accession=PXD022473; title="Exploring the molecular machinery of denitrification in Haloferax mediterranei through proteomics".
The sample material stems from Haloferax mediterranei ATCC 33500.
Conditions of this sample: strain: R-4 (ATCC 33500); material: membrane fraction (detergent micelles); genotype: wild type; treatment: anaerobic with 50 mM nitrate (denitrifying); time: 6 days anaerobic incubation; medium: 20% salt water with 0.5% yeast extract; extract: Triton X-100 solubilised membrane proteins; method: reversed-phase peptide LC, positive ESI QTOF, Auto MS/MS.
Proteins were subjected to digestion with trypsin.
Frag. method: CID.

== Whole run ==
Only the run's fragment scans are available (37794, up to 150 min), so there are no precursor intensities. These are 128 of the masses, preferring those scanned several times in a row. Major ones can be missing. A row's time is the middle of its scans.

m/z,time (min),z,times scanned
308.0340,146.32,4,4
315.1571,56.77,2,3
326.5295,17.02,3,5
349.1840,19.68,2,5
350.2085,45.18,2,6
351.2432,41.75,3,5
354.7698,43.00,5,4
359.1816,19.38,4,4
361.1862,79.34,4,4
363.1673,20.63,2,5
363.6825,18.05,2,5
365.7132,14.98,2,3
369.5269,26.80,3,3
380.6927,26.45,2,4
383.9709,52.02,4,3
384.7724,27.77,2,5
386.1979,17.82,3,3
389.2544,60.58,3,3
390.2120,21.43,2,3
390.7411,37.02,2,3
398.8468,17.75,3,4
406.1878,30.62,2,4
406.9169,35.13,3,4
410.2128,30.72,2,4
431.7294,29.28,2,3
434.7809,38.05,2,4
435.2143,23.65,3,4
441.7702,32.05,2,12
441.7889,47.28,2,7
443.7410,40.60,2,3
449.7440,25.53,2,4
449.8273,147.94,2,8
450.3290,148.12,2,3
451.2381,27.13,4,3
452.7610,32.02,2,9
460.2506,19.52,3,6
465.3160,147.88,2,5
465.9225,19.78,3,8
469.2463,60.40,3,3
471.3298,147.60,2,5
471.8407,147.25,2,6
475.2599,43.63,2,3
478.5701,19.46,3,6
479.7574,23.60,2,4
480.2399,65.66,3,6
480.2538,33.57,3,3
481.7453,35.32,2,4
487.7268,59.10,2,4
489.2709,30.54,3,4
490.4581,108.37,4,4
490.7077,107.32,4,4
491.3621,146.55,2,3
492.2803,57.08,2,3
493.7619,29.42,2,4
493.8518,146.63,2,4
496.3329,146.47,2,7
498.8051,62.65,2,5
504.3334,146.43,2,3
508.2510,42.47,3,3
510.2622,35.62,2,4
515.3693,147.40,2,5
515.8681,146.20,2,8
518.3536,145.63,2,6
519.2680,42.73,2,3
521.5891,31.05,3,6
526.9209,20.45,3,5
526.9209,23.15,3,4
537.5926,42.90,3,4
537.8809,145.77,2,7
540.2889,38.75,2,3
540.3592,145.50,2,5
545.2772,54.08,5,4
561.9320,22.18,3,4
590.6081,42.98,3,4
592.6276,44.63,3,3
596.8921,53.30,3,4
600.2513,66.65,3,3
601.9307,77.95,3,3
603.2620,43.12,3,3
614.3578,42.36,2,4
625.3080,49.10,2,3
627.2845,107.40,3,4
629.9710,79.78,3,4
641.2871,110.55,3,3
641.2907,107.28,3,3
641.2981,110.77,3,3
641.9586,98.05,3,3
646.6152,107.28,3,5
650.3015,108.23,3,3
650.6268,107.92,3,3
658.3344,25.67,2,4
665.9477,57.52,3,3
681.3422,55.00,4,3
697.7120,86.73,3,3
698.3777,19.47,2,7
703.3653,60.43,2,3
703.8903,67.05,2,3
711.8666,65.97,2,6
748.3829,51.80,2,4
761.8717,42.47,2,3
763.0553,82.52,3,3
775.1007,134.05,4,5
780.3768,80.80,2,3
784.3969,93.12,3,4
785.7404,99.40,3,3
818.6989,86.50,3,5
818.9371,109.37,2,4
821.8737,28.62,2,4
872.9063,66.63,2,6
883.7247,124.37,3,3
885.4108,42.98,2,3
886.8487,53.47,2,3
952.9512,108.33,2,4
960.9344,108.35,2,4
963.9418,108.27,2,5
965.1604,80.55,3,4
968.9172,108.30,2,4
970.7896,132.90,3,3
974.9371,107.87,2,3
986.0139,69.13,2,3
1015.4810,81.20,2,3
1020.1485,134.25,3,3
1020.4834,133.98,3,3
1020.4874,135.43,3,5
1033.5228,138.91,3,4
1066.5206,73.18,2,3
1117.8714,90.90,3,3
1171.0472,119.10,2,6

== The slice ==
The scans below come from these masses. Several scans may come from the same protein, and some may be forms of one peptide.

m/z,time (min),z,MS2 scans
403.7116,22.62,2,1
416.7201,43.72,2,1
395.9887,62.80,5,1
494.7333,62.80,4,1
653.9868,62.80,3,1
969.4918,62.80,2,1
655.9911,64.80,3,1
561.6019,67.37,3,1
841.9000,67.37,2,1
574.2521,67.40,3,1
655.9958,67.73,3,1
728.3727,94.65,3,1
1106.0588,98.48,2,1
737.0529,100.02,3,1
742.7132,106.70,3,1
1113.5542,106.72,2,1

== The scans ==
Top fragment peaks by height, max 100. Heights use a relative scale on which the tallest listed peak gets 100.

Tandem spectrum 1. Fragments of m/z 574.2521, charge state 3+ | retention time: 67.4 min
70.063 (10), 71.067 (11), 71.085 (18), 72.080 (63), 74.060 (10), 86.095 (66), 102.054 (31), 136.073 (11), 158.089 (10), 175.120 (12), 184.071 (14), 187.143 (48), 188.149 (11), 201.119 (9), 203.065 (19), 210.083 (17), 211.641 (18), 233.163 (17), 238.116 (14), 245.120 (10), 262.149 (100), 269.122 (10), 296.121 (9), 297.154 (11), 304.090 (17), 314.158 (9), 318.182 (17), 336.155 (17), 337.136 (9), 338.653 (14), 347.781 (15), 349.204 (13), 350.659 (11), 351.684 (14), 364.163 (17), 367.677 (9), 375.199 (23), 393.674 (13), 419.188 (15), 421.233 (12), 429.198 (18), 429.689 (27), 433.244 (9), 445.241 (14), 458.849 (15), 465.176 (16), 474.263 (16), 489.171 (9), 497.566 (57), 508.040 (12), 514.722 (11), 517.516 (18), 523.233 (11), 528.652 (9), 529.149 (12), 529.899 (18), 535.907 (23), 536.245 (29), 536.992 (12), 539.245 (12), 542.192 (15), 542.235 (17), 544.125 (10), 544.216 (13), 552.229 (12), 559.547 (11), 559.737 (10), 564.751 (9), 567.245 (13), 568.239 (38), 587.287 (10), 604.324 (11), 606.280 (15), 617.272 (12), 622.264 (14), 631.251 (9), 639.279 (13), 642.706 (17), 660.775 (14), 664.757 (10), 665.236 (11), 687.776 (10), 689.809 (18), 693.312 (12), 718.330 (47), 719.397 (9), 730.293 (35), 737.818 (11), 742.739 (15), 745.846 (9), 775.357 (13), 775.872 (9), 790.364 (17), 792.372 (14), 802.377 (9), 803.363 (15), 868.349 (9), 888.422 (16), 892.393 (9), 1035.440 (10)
Fragment matches: 262.15 (y2) | 86.10 (imm(L/I)) | 72.08 (imm(V)) | 568.24 (p-H2O+++) | 536.25 (y14+++ iso1) | 535.91 (y14+++) | 203.07 (a2) | 803.36 (y14++) | 606.28 (y5) | 338.65 (y6-NH3++) | 660.78 (y11++) | 792.37 (y7) | 775.36 (y7-NH3) | 693.31 (y6) | 175.12 (y1) | 136.07 (imm(Y)) | 158.09 (y1-NH3) | 74.06 (imm(T)) | 245.12 (y2-NH3) | 745.85 (y13++) | 433.24 (int(GLYV))
Potential peptides:
#1 DDGLYVLDVSQTDSR, carrying a calcium ion in place of two protons (+37.947 Da) at an undetermined site (prob. 90%)

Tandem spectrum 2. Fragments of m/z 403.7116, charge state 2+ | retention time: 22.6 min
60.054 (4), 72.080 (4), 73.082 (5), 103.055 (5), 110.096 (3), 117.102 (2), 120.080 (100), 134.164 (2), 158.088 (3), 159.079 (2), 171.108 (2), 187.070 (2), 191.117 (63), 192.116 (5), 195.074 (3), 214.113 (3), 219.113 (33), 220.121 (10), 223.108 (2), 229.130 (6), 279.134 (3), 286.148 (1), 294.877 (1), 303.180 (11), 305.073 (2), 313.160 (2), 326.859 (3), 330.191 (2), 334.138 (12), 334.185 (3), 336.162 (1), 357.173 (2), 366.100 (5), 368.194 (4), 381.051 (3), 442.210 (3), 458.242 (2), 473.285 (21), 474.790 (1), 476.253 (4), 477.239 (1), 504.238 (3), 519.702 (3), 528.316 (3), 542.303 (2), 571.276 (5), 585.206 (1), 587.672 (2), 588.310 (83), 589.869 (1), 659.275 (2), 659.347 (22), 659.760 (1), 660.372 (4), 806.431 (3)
Fragment matches: 120.08 (imm(F)) | 588.31 (y6) | 191.12 (a2) | 219.11 (b2) | 659.35 (y7) | 473.29 (y5) | 334.14 (b3) | 303.18 (y3) | 229.13 (y2-NH3) | 571.28 (y6-NH3) | 72.08 (imm(V)) | 476.25 (a5) | 504.24 (b5) | 187.07 (int(AD)) | 286.15 (y3-NH3)
Potential peptides:
#1 FADAVGAR (prob. 90%)

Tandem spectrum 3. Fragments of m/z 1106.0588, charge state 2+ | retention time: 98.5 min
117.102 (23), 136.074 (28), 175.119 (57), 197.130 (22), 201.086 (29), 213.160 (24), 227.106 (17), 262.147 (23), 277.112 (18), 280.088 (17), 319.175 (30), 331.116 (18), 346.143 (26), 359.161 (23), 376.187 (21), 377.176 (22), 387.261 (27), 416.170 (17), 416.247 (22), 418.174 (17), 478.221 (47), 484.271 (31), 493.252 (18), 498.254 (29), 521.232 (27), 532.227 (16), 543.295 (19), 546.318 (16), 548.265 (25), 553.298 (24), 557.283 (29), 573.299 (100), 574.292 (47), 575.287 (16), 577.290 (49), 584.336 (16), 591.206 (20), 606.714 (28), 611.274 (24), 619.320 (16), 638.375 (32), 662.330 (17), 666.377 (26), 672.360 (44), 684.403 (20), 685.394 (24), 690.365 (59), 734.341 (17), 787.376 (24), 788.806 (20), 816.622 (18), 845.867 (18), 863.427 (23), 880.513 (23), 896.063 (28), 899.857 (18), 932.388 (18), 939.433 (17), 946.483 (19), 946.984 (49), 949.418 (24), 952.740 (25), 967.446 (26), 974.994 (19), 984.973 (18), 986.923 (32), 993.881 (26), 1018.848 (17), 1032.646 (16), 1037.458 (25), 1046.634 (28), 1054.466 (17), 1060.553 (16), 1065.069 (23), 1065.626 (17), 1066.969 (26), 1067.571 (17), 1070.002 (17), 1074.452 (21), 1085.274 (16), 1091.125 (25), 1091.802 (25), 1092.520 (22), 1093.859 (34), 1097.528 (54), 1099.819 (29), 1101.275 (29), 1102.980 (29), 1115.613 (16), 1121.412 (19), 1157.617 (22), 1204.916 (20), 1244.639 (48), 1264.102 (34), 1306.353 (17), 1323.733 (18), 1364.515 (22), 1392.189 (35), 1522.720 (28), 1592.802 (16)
Fragment matches: 690.37 (y6) | 175.12 (y1) | 1097.53 (p-NH3++) | 577.29 (y5) | 1244.64 (y11) | 478.22 (y4) | 672.36 (y6-H2O) | 484.27 (int(EQIL)) | 136.07 (imm(Y)) | 967.45 (b9) | 1037.46 (b10-NH3) | 787.38 (b8-NH3) | 949.42 (b9-H2O) | 359.16 (b4) | 262.15 (y2) | 377.18 (y3) | 1157.62 (y10) | 376.19 (int(DFL)) | 1054.47 (b10) | 1592.80 (y14) | 619.32 (b6) | 1060.55 (y9)
Potential peptides:
#1 TAADFLANYSPEQILVTS[Formyl]SR (prob. 70%)
#2 TAADFLANYSPEQILVTSS[Formyl]R (prob. 20%)

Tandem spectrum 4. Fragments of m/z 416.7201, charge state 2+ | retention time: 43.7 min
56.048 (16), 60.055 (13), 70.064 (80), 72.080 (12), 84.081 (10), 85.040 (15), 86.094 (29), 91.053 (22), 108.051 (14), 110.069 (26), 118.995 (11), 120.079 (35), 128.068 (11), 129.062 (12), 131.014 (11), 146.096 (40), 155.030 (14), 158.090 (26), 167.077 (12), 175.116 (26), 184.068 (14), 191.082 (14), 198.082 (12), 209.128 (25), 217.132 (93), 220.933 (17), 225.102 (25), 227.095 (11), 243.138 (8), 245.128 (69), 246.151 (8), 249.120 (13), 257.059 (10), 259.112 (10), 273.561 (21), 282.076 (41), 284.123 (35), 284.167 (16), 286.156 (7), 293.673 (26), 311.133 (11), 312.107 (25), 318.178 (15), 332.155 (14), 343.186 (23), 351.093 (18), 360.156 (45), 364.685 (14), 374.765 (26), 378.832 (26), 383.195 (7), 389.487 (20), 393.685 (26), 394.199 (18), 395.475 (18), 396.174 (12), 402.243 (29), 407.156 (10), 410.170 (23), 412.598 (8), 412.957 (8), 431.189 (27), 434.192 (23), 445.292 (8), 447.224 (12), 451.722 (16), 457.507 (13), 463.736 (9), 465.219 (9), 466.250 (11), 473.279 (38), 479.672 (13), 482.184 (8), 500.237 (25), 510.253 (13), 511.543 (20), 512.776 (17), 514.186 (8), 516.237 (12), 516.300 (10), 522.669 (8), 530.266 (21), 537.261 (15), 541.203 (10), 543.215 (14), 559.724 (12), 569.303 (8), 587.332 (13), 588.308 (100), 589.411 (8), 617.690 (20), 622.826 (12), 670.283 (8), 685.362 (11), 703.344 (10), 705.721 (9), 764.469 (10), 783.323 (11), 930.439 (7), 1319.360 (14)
Fragment matches: -
Potential peptides: no reliable match

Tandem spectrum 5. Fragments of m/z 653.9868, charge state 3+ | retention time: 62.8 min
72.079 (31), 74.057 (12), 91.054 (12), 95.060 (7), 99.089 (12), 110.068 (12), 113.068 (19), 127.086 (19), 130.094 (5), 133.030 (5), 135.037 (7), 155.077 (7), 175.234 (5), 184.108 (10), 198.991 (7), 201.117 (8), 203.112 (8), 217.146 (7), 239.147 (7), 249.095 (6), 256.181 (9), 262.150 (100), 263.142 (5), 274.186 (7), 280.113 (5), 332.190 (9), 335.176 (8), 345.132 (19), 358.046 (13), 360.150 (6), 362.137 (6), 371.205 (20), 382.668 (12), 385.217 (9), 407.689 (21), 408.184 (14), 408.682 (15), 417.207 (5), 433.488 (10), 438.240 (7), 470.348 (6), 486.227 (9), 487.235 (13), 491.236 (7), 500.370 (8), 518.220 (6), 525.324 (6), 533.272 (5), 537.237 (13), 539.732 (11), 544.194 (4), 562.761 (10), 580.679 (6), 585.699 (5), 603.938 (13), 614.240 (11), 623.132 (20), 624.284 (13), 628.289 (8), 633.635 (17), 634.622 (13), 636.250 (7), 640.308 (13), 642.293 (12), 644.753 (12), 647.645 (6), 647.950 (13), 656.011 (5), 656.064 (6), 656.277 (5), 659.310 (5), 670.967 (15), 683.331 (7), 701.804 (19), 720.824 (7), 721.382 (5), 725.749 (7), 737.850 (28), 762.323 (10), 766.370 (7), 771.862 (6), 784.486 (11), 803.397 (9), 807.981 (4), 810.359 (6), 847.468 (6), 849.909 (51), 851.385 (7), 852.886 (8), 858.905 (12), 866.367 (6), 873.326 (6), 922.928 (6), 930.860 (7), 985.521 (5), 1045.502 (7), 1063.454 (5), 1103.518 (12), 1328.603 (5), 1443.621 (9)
Fragment matches: -
Potential peptides: none found

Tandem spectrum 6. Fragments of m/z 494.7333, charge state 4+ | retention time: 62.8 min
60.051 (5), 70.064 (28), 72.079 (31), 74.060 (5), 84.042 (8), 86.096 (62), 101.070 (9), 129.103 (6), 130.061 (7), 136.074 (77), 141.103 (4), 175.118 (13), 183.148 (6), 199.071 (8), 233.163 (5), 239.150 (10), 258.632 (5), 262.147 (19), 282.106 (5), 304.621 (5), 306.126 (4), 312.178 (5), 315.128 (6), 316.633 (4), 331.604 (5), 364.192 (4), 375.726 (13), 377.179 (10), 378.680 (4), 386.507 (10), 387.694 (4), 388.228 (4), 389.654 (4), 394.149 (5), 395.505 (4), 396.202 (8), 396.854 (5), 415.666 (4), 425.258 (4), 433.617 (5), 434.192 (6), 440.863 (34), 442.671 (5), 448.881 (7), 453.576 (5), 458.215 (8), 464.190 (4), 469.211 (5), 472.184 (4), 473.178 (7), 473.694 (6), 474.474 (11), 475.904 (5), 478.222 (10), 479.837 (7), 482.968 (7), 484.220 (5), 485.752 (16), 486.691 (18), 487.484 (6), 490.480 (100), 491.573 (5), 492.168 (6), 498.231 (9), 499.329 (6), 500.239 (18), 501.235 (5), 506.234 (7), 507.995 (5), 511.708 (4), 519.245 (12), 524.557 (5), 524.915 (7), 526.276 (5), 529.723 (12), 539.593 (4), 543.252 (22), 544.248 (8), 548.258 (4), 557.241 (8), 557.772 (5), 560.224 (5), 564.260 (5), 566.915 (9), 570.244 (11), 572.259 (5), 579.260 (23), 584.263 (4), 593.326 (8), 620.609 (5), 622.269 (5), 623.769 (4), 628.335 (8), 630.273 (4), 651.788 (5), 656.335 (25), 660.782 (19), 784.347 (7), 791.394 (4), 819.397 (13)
Against scan 1, the neutral mass is about 255.17 Da heavier. Shared peaks include that scan's y1, y2 and y11++.
Fragment matches: 490.48 (p-NH3++++) | 136.07 (imm(Y)) | 86.10 (imm(L/I)) | 72.08 (imm(V)) | 656.34 (b6) | 579.26 (y10++) | 543.25 (b5) | 262.15 (y2) | 660.78 (y11++) | 819.40 (b7) | 175.12 (y1) | 529.72 (y9++) | 570.24 (y10-H2O++) | 377.18 (y3) | 478.22 (y4) | 239.15 (b2-NH3) | 101.07 (imm(Q)) | 628.34 (a6) | 473.18 (y8++) | 651.79 (y11-H2O++) | 469.21 (b4-NH3) | 74.06 (imm(T)) | 387.69 (y7-H2O++) | 584.26 (b10-NH3++)
Potential peptides:
#1 VRDDGLYVLDVSQTDSR plus a calcium ion in place of two protons (+37.947 Da), site not determined (prob. 90%)

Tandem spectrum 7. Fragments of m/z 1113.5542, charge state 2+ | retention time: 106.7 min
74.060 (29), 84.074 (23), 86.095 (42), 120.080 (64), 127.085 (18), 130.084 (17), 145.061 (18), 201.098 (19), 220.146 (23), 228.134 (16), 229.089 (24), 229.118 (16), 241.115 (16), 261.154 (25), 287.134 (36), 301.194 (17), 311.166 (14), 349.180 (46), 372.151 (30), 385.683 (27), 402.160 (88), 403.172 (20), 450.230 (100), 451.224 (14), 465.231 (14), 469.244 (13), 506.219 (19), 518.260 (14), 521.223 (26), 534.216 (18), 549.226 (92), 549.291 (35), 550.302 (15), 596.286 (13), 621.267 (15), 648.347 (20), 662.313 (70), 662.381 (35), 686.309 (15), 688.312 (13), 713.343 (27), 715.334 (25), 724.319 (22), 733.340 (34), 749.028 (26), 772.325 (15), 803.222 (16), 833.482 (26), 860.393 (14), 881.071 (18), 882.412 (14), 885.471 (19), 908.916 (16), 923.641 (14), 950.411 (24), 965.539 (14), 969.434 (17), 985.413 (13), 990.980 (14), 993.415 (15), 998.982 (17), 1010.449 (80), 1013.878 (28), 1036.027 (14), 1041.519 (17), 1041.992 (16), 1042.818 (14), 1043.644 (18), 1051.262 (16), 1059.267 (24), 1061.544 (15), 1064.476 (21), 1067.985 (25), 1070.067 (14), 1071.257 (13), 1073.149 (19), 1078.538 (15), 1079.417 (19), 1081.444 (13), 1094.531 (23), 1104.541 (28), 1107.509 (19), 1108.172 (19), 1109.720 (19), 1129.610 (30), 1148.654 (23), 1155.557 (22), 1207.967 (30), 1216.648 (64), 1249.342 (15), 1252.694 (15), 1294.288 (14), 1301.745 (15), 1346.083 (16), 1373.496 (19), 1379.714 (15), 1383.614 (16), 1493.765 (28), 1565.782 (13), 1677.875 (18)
Fragment matches: 450.23 (y4) | 549.23 (b5) | 402.16 (b4) | 1010.45 (b9) | 662.31 (b6) | 1216.65 (y11) | 120.08 (imm(F)) | 349.18 (y3) | 86.10 (imm(L/I)) | 287.13 (b3) | 549.29 (y5) | 662.38 (y6) | 733.34 (b7) | 1129.61 (y10) | 74.06 (imm(T)) | 1493.77 (y13) | 1104.54 (p-H2O++) | 715.33 (b7-H2O) | 1677.88 (y15) | 145.06 (b1) | 1041.52 (y19++) | 1379.71 (y12) | 993.42 (b9-NH3)
Potential peptides:
#1 [Carbamyl]-TAADFLANYSPEQILVTSSR (prob. 90%)

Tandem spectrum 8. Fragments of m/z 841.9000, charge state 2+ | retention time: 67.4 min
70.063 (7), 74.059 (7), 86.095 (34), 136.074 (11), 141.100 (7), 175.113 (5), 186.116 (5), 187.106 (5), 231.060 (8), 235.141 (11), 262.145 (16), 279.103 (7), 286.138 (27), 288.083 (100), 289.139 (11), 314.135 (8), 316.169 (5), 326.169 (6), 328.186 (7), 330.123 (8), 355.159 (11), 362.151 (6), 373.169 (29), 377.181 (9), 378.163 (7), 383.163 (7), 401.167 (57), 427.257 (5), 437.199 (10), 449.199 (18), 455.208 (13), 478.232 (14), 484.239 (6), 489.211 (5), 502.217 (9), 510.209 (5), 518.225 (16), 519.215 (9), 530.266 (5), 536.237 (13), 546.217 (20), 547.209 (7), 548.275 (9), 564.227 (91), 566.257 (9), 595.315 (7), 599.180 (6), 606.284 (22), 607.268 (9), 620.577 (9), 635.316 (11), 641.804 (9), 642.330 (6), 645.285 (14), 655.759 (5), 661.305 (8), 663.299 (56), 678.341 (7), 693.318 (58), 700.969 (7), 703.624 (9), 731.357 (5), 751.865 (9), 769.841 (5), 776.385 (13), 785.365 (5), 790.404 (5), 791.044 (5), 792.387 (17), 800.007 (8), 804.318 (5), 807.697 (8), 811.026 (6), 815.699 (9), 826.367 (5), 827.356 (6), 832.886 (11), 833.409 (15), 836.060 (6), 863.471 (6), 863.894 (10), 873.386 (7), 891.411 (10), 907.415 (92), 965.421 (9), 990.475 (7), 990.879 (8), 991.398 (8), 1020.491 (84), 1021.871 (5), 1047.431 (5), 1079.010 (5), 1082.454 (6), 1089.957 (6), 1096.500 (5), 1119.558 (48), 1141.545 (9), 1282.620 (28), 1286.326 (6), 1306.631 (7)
Against scan 1, this peptide measures about 37.95 Da lighter. Recurring here: scan 1's y5, y6 and y7.
Fragment matches: 288.08 (b3) | 907.42 (y8) | 564.23 (b5) | 1020.49 (y9) | 693.32 (y6) | 401.17 (b4) | 663.30 (b6) | 1119.56 (y10) | 86.10 (imm(L/I)) | 1282.62 (y11) | 286.14 (int(DGL)) | 606.28 (y5) | 546.22 (b5-H2O) | 792.39 (y7) | 478.23 (y4) | 645.29 (b6-H2O) | 776.39 (b7) | 536.24 (a5) | 832.89 (p-H2O++) | 136.07 (imm(Y)) | 891.41 (b8) | 377.18 (y3) | 231.06 (b2) | 328.19 (int(VLD)) | 1306.63 (b12) | 990.48 (b9) | 873.39 (b8-H2O) | 383.16 (b4-H2O) | 74.06 (imm(T)) | 427.26 (int(VLDV))
Potential peptides:
#1 DDGLYVLDVSQTDSR (prob. 99%)

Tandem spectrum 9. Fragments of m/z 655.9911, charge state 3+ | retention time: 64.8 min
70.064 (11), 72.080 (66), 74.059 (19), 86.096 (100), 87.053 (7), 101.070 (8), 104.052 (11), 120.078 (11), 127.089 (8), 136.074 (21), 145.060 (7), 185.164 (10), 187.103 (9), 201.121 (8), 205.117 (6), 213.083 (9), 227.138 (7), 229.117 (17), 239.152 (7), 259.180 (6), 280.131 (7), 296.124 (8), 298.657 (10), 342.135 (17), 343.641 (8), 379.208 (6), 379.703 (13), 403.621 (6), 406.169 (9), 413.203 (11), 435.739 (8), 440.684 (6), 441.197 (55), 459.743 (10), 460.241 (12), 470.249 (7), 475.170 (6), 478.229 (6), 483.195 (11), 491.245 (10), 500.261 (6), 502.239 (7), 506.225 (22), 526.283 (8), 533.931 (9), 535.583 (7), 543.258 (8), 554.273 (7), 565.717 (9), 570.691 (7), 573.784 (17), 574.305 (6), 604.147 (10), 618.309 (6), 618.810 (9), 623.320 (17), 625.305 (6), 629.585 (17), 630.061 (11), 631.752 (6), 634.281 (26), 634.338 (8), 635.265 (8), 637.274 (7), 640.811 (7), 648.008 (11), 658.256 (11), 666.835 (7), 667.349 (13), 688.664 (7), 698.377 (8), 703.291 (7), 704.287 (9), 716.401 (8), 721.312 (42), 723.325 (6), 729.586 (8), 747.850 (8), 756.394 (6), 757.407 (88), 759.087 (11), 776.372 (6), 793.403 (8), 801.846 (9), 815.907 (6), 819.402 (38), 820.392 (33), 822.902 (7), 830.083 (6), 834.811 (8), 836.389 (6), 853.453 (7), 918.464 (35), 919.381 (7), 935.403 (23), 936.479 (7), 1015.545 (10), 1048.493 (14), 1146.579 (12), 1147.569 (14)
Fragment matches: 86.10 (imm(L/I)) | 72.08 (imm(V)) | 721.31 (y6) | 819.40 (b7) | 918.46 (b8) | 820.39 (y7) | 634.28 (y5) | 935.40 (y8) | 506.23 (y4) | 136.07 (imm(Y)) | 623.32 (b11++) | 573.78 (b10++) | 229.12 (int(LD)) | 1048.49 (y9) | 1147.57 (y10) | 1146.58 (b10) | 120.08 (b2-NH3++) | 459.74 (b8++) | 704.29 (y6-NH3) | 543.26 (b5) | 101.07 (imm(Q)) | 239.15 (b2-NH3) | 703.29 (y6-H2O) | 666.84 (b12++)
Potential peptides:
#1 VRDDGLYVLDVSQTDS[Formyl]R (prob. 65%)
#2 VRDDGLYVLDVSQT[Formyl]DSR (prob. 25%)

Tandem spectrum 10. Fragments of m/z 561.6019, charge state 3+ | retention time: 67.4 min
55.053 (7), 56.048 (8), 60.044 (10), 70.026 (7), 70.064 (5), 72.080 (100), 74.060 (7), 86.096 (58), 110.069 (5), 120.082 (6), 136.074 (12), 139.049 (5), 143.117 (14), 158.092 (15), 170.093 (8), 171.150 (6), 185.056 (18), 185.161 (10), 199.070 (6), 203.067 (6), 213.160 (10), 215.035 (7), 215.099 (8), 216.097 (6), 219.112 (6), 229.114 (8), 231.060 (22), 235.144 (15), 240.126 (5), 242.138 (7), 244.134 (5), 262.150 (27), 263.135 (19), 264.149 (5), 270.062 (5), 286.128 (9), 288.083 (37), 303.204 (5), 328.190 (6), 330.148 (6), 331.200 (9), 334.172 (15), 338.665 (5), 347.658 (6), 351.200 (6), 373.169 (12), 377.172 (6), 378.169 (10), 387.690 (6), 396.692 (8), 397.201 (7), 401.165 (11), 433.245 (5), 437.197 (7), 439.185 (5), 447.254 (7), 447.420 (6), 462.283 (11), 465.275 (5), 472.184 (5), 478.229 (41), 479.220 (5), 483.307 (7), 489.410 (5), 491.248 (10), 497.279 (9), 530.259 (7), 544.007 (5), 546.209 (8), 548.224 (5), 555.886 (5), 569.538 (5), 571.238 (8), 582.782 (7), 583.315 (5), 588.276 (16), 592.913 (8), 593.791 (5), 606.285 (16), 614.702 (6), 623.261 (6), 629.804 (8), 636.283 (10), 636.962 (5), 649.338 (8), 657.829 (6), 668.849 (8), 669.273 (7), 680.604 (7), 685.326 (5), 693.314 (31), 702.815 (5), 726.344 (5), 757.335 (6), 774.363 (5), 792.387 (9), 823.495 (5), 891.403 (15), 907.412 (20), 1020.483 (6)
The same neutral mass as scan 8, in a different charge state and at about the same time. The peaks in common include scan 8's b8, y3, y4, y5, y6, y7, y8 and y9.
Fragment matches: 72.08 (imm(V)) | 86.10 (imm(L/I)) | 478.23 (y4) | 288.08 (b3) | 693.31 (y6) | 262.15 (y2) | 231.06 (b2) | 907.41 (y8) | 606.29 (y5) | 588.28 (y5-H2O) | 891.40 (b8) | 158.09 (y1-NH3) | 334.17 (int(GLY)) | 136.07 (imm(Y)) | 373.17 (a4) | 401.17 (b4) | 491.25 (int(YVLD)) | 213.16 (int(VL)) | 60.04 (imm(S)) | 792.39 (y7) | 396.69 (y7++) | 546.21 (b5-H2O) | 74.06 (imm(T)) | 1020.48 (y9) | 387.69 (y7-H2O++) | 216.10 (int(SQ)) | 203.07 (a2) | 377.17 (y3) | 774.36 (y7-H2O) | 433.25 (int(GLYV))
Potential peptides:
#1 DDGLYVLDVSQTDSR (prob. 99%)

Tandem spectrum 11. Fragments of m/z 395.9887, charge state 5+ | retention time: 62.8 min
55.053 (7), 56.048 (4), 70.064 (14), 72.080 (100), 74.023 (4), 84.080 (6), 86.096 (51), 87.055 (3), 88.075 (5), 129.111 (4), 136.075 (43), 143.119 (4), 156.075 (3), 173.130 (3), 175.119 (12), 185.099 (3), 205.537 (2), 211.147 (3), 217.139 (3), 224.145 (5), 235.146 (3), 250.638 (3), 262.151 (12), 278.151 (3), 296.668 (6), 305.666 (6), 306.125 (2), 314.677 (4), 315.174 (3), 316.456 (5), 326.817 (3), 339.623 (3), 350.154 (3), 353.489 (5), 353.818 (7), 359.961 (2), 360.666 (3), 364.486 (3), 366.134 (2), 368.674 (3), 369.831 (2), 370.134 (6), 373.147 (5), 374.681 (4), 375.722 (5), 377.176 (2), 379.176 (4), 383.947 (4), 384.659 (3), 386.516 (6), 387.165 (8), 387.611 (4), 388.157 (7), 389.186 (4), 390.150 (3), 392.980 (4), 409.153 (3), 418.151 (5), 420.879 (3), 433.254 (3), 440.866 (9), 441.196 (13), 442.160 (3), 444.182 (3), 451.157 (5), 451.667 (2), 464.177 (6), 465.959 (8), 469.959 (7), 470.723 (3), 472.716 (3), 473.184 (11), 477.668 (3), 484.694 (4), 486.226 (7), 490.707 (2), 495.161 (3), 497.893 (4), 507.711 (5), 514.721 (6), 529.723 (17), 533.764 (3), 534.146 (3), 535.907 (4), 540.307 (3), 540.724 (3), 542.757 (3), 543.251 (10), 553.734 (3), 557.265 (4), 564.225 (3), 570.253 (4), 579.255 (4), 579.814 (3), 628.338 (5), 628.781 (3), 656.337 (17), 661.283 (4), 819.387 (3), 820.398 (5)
Same neutral mass as scan 6, at another charge and at about the same time. A modification may sit on another residue here, which would move the fragments between the two sites. Recurring here: scan 6's b6, b7, y1, y2, y3, y8++, y9++ and y10++.
Fragment matches: 72.08 (imm(V)) | 86.10 (imm(L/I)) | 136.08 (imm(Y)) | 529.72 (y9++) | 656.34 (b6) | 262.15 (y2) | 175.12 (y1) | 473.18 (y8++) | 543.25 (b5) | 486.23 (b4) | 464.18 (y8-H2O++) | 628.34 (a6) | 570.25 (y10-H2O++) | 579.26 (y10++) | 444.18 (int(RDDG)) | 819.39 (b7) | 377.18 (y3)
Potential peptides:
#1 VRDDGLYVLDVSQTDSR + a potassium ion in place of a proton (+37.956 Da) (site open) (prob. 90%)

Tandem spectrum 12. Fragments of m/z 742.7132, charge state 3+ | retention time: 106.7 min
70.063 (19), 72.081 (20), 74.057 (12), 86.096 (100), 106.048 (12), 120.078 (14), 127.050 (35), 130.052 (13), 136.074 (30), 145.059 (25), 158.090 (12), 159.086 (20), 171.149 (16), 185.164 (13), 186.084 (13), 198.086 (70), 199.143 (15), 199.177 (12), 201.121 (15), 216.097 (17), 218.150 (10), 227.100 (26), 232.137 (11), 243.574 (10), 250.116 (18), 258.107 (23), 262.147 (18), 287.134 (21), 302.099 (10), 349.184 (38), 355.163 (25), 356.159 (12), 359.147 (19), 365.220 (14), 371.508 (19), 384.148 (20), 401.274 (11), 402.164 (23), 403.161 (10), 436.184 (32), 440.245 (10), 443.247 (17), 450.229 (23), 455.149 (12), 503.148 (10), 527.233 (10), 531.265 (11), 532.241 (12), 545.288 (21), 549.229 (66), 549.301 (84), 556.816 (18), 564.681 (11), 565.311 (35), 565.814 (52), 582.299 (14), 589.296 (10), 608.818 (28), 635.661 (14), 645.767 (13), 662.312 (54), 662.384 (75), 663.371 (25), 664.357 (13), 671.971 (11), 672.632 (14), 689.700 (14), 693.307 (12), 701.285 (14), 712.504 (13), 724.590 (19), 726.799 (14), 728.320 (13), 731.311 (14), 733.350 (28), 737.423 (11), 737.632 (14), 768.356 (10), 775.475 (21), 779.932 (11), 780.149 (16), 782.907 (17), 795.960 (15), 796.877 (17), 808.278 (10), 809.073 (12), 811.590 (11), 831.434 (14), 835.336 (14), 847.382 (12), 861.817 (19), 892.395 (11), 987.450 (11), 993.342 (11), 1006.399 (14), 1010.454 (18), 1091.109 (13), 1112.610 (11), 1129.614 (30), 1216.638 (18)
Same neutral mass as scan 7, at another charge and at about the same time. The peaks in common include that scan's b7, b9, y3, y4, y5, y6, y10 and y11.
Fragment matches: 86.10 (imm(L/I)) | 549.30 (y5) | 662.38 (y6) | 198.09 (b2-H2O) | 549.23 (b5) | 662.31 (b6) | 349.18 (y3) | 565.31 (y10++) | 436.18 (int(ANYS)) | 136.07 (imm(Y)) | 1129.61 (y10) | 733.35 (b7) | 227.10 (int(PE)) | 145.06 (b1) | 258.11 (int(EQ)) | 402.16 (b4) | 450.23 (y4) | 287.13 (b3) | 775.48 (y7) | 384.15 (b4-H2O) | 72.08 (imm(V)) | 70.06 (imm(P)) | 1216.64 (y11) | 1010.45 (b9) | 262.15 (y2) | 216.10 (b2) | 782.91 (y14++) | 201.12 (int(VT)) | 120.08 (imm(F)) | 158.09 (y1-NH3) | 847.38 (b8) | 1112.61 (y10-NH3)
Potential peptides:
#1 [Carbamyl]-TAADFLANYSPEQILVTSSR (prob. 90%)

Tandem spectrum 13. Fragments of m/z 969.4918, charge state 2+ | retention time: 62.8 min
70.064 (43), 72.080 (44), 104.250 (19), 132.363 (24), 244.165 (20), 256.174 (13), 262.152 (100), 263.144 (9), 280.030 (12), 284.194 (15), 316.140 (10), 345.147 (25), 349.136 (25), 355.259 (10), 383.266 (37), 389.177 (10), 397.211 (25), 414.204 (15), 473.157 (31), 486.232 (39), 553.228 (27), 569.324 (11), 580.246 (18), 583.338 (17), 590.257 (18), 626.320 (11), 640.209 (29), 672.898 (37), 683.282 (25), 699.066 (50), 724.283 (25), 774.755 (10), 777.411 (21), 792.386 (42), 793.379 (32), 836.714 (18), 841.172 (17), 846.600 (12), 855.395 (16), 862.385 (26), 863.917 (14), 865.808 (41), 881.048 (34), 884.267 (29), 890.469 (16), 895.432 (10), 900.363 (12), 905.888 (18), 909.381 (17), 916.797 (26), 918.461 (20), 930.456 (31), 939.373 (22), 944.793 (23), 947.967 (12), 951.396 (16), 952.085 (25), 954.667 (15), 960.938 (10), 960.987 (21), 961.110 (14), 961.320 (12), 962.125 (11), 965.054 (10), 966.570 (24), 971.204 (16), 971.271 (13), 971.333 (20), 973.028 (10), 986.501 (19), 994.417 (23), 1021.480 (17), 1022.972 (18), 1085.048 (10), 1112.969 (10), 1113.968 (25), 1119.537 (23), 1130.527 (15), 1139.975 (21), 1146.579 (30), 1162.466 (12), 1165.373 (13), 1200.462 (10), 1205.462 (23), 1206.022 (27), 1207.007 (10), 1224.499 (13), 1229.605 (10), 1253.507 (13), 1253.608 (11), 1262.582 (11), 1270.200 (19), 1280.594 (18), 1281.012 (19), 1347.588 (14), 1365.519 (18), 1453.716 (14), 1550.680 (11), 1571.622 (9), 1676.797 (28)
Relative to scan 8, this peptide measures about 255.18 Da heavier. Shared peaks include scan 8's y7. Shifted by that mass: that scan's b2 to 486.23 (b4 here), b8 to 1146.58 (b10 here).
Fragment matches: 262.15 (y2) | 72.08 (imm(V)) | 792.39 (y7) | 486.23 (b4) | 1146.58 (b10) | 1676.80 (b15) | 960.99 (p-NH3++) | 918.46 (b8) | 890.47 (a8) | 256.17 (b2)
Potential peptides:
#1 VRDDGLYVLDVSQTDSR (prob. 90%)

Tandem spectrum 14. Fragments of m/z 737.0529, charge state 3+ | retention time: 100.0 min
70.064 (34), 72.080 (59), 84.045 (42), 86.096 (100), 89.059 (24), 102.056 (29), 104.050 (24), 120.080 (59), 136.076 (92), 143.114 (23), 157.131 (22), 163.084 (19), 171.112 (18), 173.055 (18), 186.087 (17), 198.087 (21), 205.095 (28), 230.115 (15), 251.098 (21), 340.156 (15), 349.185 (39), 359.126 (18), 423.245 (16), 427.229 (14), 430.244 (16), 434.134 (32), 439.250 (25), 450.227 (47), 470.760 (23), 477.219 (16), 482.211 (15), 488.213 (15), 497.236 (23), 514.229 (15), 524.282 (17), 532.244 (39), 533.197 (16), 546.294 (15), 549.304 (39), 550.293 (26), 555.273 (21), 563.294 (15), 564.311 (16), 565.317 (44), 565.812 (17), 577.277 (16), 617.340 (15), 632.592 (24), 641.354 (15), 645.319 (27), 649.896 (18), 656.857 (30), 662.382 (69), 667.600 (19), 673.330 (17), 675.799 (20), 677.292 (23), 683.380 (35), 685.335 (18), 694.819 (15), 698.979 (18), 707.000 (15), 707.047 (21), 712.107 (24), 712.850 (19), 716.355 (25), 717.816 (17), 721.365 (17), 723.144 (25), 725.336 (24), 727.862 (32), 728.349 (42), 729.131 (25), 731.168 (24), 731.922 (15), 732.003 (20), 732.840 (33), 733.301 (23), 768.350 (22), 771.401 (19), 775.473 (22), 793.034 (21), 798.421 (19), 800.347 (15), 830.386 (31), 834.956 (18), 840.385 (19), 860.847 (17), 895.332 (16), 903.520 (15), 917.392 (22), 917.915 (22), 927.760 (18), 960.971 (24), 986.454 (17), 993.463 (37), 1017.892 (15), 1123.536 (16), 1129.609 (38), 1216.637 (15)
Against scan 7, this peptide measures about 16.96 Da lighter. Recurring here: scan 7's y3, y4, y5, y6, y10 and y11.
Fragment matches: 86.10 (imm(L/I)) | 136.08 (imm(Y)) | 662.38 (y6) | 120.08 (imm(F)) | 72.08 (imm(V)) | 450.23 (y4) | 565.32 (y10++) | 84.05 (imm(E-H2O)) | 532.24 (b5) | 549.30 (y5) | 349.19 (y3) | 1129.61 (y10) | 993.46 (b9) | 70.06 (imm(P)) | 645.32 (b6) | 716.36 (b7) | 775.47 (y7) | 171.11 (a2) | 514.23 (b5-H2O) | 903.52 (y8) | 1216.64 (y11)
Potential peptides:
#1 [Delta:H(2)C(2)]-TAADFLANYSPEQILVTSSR (prob. 65%)

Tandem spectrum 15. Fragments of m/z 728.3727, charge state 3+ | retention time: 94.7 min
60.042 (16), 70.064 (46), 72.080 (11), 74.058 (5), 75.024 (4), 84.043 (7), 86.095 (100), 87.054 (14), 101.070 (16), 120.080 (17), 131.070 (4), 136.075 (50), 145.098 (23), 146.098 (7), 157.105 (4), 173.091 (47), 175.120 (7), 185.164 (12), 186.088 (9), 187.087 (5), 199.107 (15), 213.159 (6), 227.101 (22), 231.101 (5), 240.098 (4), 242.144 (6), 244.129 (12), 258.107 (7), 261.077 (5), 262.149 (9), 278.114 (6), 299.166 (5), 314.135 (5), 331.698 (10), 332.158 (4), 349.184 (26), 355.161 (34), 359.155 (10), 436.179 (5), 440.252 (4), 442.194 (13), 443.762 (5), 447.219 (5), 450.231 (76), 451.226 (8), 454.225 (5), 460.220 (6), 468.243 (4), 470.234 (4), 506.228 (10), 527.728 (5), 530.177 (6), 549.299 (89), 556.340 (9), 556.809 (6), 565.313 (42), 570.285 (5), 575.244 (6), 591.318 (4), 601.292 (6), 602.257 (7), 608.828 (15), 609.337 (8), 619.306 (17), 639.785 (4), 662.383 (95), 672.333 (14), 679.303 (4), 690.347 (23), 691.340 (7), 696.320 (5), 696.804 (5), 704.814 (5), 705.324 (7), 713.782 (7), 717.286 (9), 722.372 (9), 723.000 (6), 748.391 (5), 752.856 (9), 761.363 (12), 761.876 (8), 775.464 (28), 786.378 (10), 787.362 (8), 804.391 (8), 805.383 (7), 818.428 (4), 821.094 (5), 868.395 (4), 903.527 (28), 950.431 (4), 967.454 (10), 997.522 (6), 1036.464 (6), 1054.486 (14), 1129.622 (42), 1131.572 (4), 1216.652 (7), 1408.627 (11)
Compared with scan 7, the neutral mass is about 43.00 Da lighter. Recurring here: that scan's y3, y4, y5, y6, y10 and y11. Moved by the same mass: scan 7's b3 to 244.13, b4 to 359.16, b5 to 506.23, b6 to 619.31, b7 to 690.35.
Fragment matches: 86.10 (imm(L/I)) | 662.38 (y6) | 549.30 (y5) | 450.23 (y4) | 136.08 (imm(Y)) | 173.09 (b2) | 70.06 (imm(P)) | 565.31 (y10++) | 1129.62 (y10) | 355.16 (int(PEQ)) | 775.46 (y7) | 903.53 (y8) | 349.18 (y3) | 690.35 (b7) | 145.10 (a2) | 227.10 (int(PE)) | 619.31 (b6) | 120.08 (imm(F)) | 101.07 (imm(Q)) | 608.83 (y11++) | 199.11 (int(PE-CO)) | 672.33 (b7-H2O) | 1054.49 (b10) | 442.19 (int(SPEQ)) | 185.16 (int(LV-CO)) | 244.13 (b3) | 1408.63 (b13) | 72.08 (imm(V)) | 967.45 (b9) | 331.70 (y6++) | 506.23 (b5) | 786.38 (b8-H2O) | 359.16 (b4) | 722.37 (p-H2O+++) | 186.09 (int(AN)) | 262.15 (y2) | 804.39 (b8) | 787.36 (b8-NH3) | 1216.65 (y11) | 258.11 (int(EQ)) | 175.12 (y1) | 213.16 (int(LV)) | 1036.46 (b10-H2O) | 556.81 (y10-NH3++) | 601.29 (b6-H2O) | 278.11 (int(NY)) | 314.14 (int(SPE)) | 468.24 (int(PEQI)) | 950.43 (b9-NH3) | 591.32 (a6) | 240.10 (int(EQ-H2O)) | 332.16 (y3-NH3)
Potential peptides:
#1 TAADFLANYSPEQILVTSSR (prob. 99%)

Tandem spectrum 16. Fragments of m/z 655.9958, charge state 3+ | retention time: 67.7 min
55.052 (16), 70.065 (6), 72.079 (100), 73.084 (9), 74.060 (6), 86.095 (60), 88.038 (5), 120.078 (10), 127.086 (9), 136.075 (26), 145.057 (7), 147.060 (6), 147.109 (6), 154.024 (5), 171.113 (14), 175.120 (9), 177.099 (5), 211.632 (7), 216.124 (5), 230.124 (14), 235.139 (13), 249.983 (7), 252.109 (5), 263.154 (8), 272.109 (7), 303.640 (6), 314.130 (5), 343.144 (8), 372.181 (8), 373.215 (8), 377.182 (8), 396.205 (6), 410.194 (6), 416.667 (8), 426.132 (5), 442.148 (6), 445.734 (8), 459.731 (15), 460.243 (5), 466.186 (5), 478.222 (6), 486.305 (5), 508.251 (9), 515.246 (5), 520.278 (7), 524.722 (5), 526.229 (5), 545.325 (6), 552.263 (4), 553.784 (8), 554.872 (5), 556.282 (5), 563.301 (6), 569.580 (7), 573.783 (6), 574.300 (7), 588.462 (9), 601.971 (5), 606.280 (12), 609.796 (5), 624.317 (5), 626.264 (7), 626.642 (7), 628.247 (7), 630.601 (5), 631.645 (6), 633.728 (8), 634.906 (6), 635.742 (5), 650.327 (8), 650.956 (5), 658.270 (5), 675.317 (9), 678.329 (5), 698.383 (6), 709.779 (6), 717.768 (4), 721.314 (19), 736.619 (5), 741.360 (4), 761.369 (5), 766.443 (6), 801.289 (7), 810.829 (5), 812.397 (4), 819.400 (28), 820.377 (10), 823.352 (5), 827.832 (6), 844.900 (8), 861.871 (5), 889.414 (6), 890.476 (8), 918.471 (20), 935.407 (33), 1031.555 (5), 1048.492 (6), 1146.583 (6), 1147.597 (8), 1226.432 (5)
Relative to scan 13, this peptide measures about 28.00 Da heavier. The peaks in common include that scan's b8 and b10. Shifted by that mass: scan 13's y7 to 820.38.
Fragment matches: 72.08 (imm(V)) | 86.10 (imm(L/I)) | 935.41 (y8) | 819.40 (b7) | 136.08 (imm(Y)) | 918.47 (b8) | 721.31 (y6) | 459.73 (b8++) | 171.11 (int(GL)) | 606.28 (y5) | 120.08 (b2-NH3++) | 820.38 (y7) | 175.12 (y1) | 73.08 (imm(V) iso1) | 377.18 (y3) | 890.48 (a8) | 303.64 (y5++) | 478.22 (y4) | 1048.49 (y9) | 1146.58 (b10) | 573.78 (b10++) | 74.06 (imm(T)) | 526.23 (b5-NH3) | 177.10 (b3-H2O++) | 1031.56 (b9) | 88.04 (imm(D))
Potential peptides:
#1 VRDDGLYVLDVS[Formyl]QTDSR (prob. 90%)

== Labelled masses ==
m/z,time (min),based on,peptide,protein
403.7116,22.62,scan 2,FADAVGAR,rps2P
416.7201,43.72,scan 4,unassigned,-
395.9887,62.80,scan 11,"VRDDGLYVLDVSQTDSR and a potassium ion in place of a proton (+37.956 Da), position not fixed by the fragments",rps2P
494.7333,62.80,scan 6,"VRDDGLYVLDVSQTDSR and a calcium ion in place of two protons (+37.947 Da), position not fixed by the fragments",rps2P
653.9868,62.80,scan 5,unassigned,-
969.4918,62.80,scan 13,VRDDGLYVLDVSQTDSR,rps2P
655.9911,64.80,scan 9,VRDDGLYVLDVSQTDS[Formyl]R (site uncertain),rps2P
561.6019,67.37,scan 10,DDGLYVLDVSQTDSR,rps2P
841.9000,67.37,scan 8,DDGLYVLDVSQTDSR,rps2P
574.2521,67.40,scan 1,"DDGLYVLDVSQTDSR and a calcium ion in place of two protons (+37.947 Da), position not fixed by the fragments",rps2P
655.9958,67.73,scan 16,VRDDGLYVLDVS[Formyl]QTDSR,rps2P
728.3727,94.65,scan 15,TAADFLANYSPEQILVTSSR,rps2P
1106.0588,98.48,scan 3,TAADFLANYSPEQILVTS[Formyl]SR (site uncertain),rps2P
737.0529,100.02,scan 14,[Delta:H(2)C(2)]-TAADFLANYSPEQILVTSSR (uncertain),"rps2P, if the peptide is right"
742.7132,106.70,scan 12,[Carbamyl]-TAADFLANYSPEQILVTSSR,rps2P
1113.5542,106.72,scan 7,[Carbamyl]-TAADFLANYSPEQILVTSSR,rps2P

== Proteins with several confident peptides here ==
- Scans 1, 2, 3, 6, 7, 8, 9, 10, 11, 12, 13, 15 and 16: 4 peptides of Small ribosomal subunit protein uS2 (rps2P, I3R899). These scans cover residues 102-118, 121-140 and 150-157 of its 261 residues. Scan 14 may belong here too.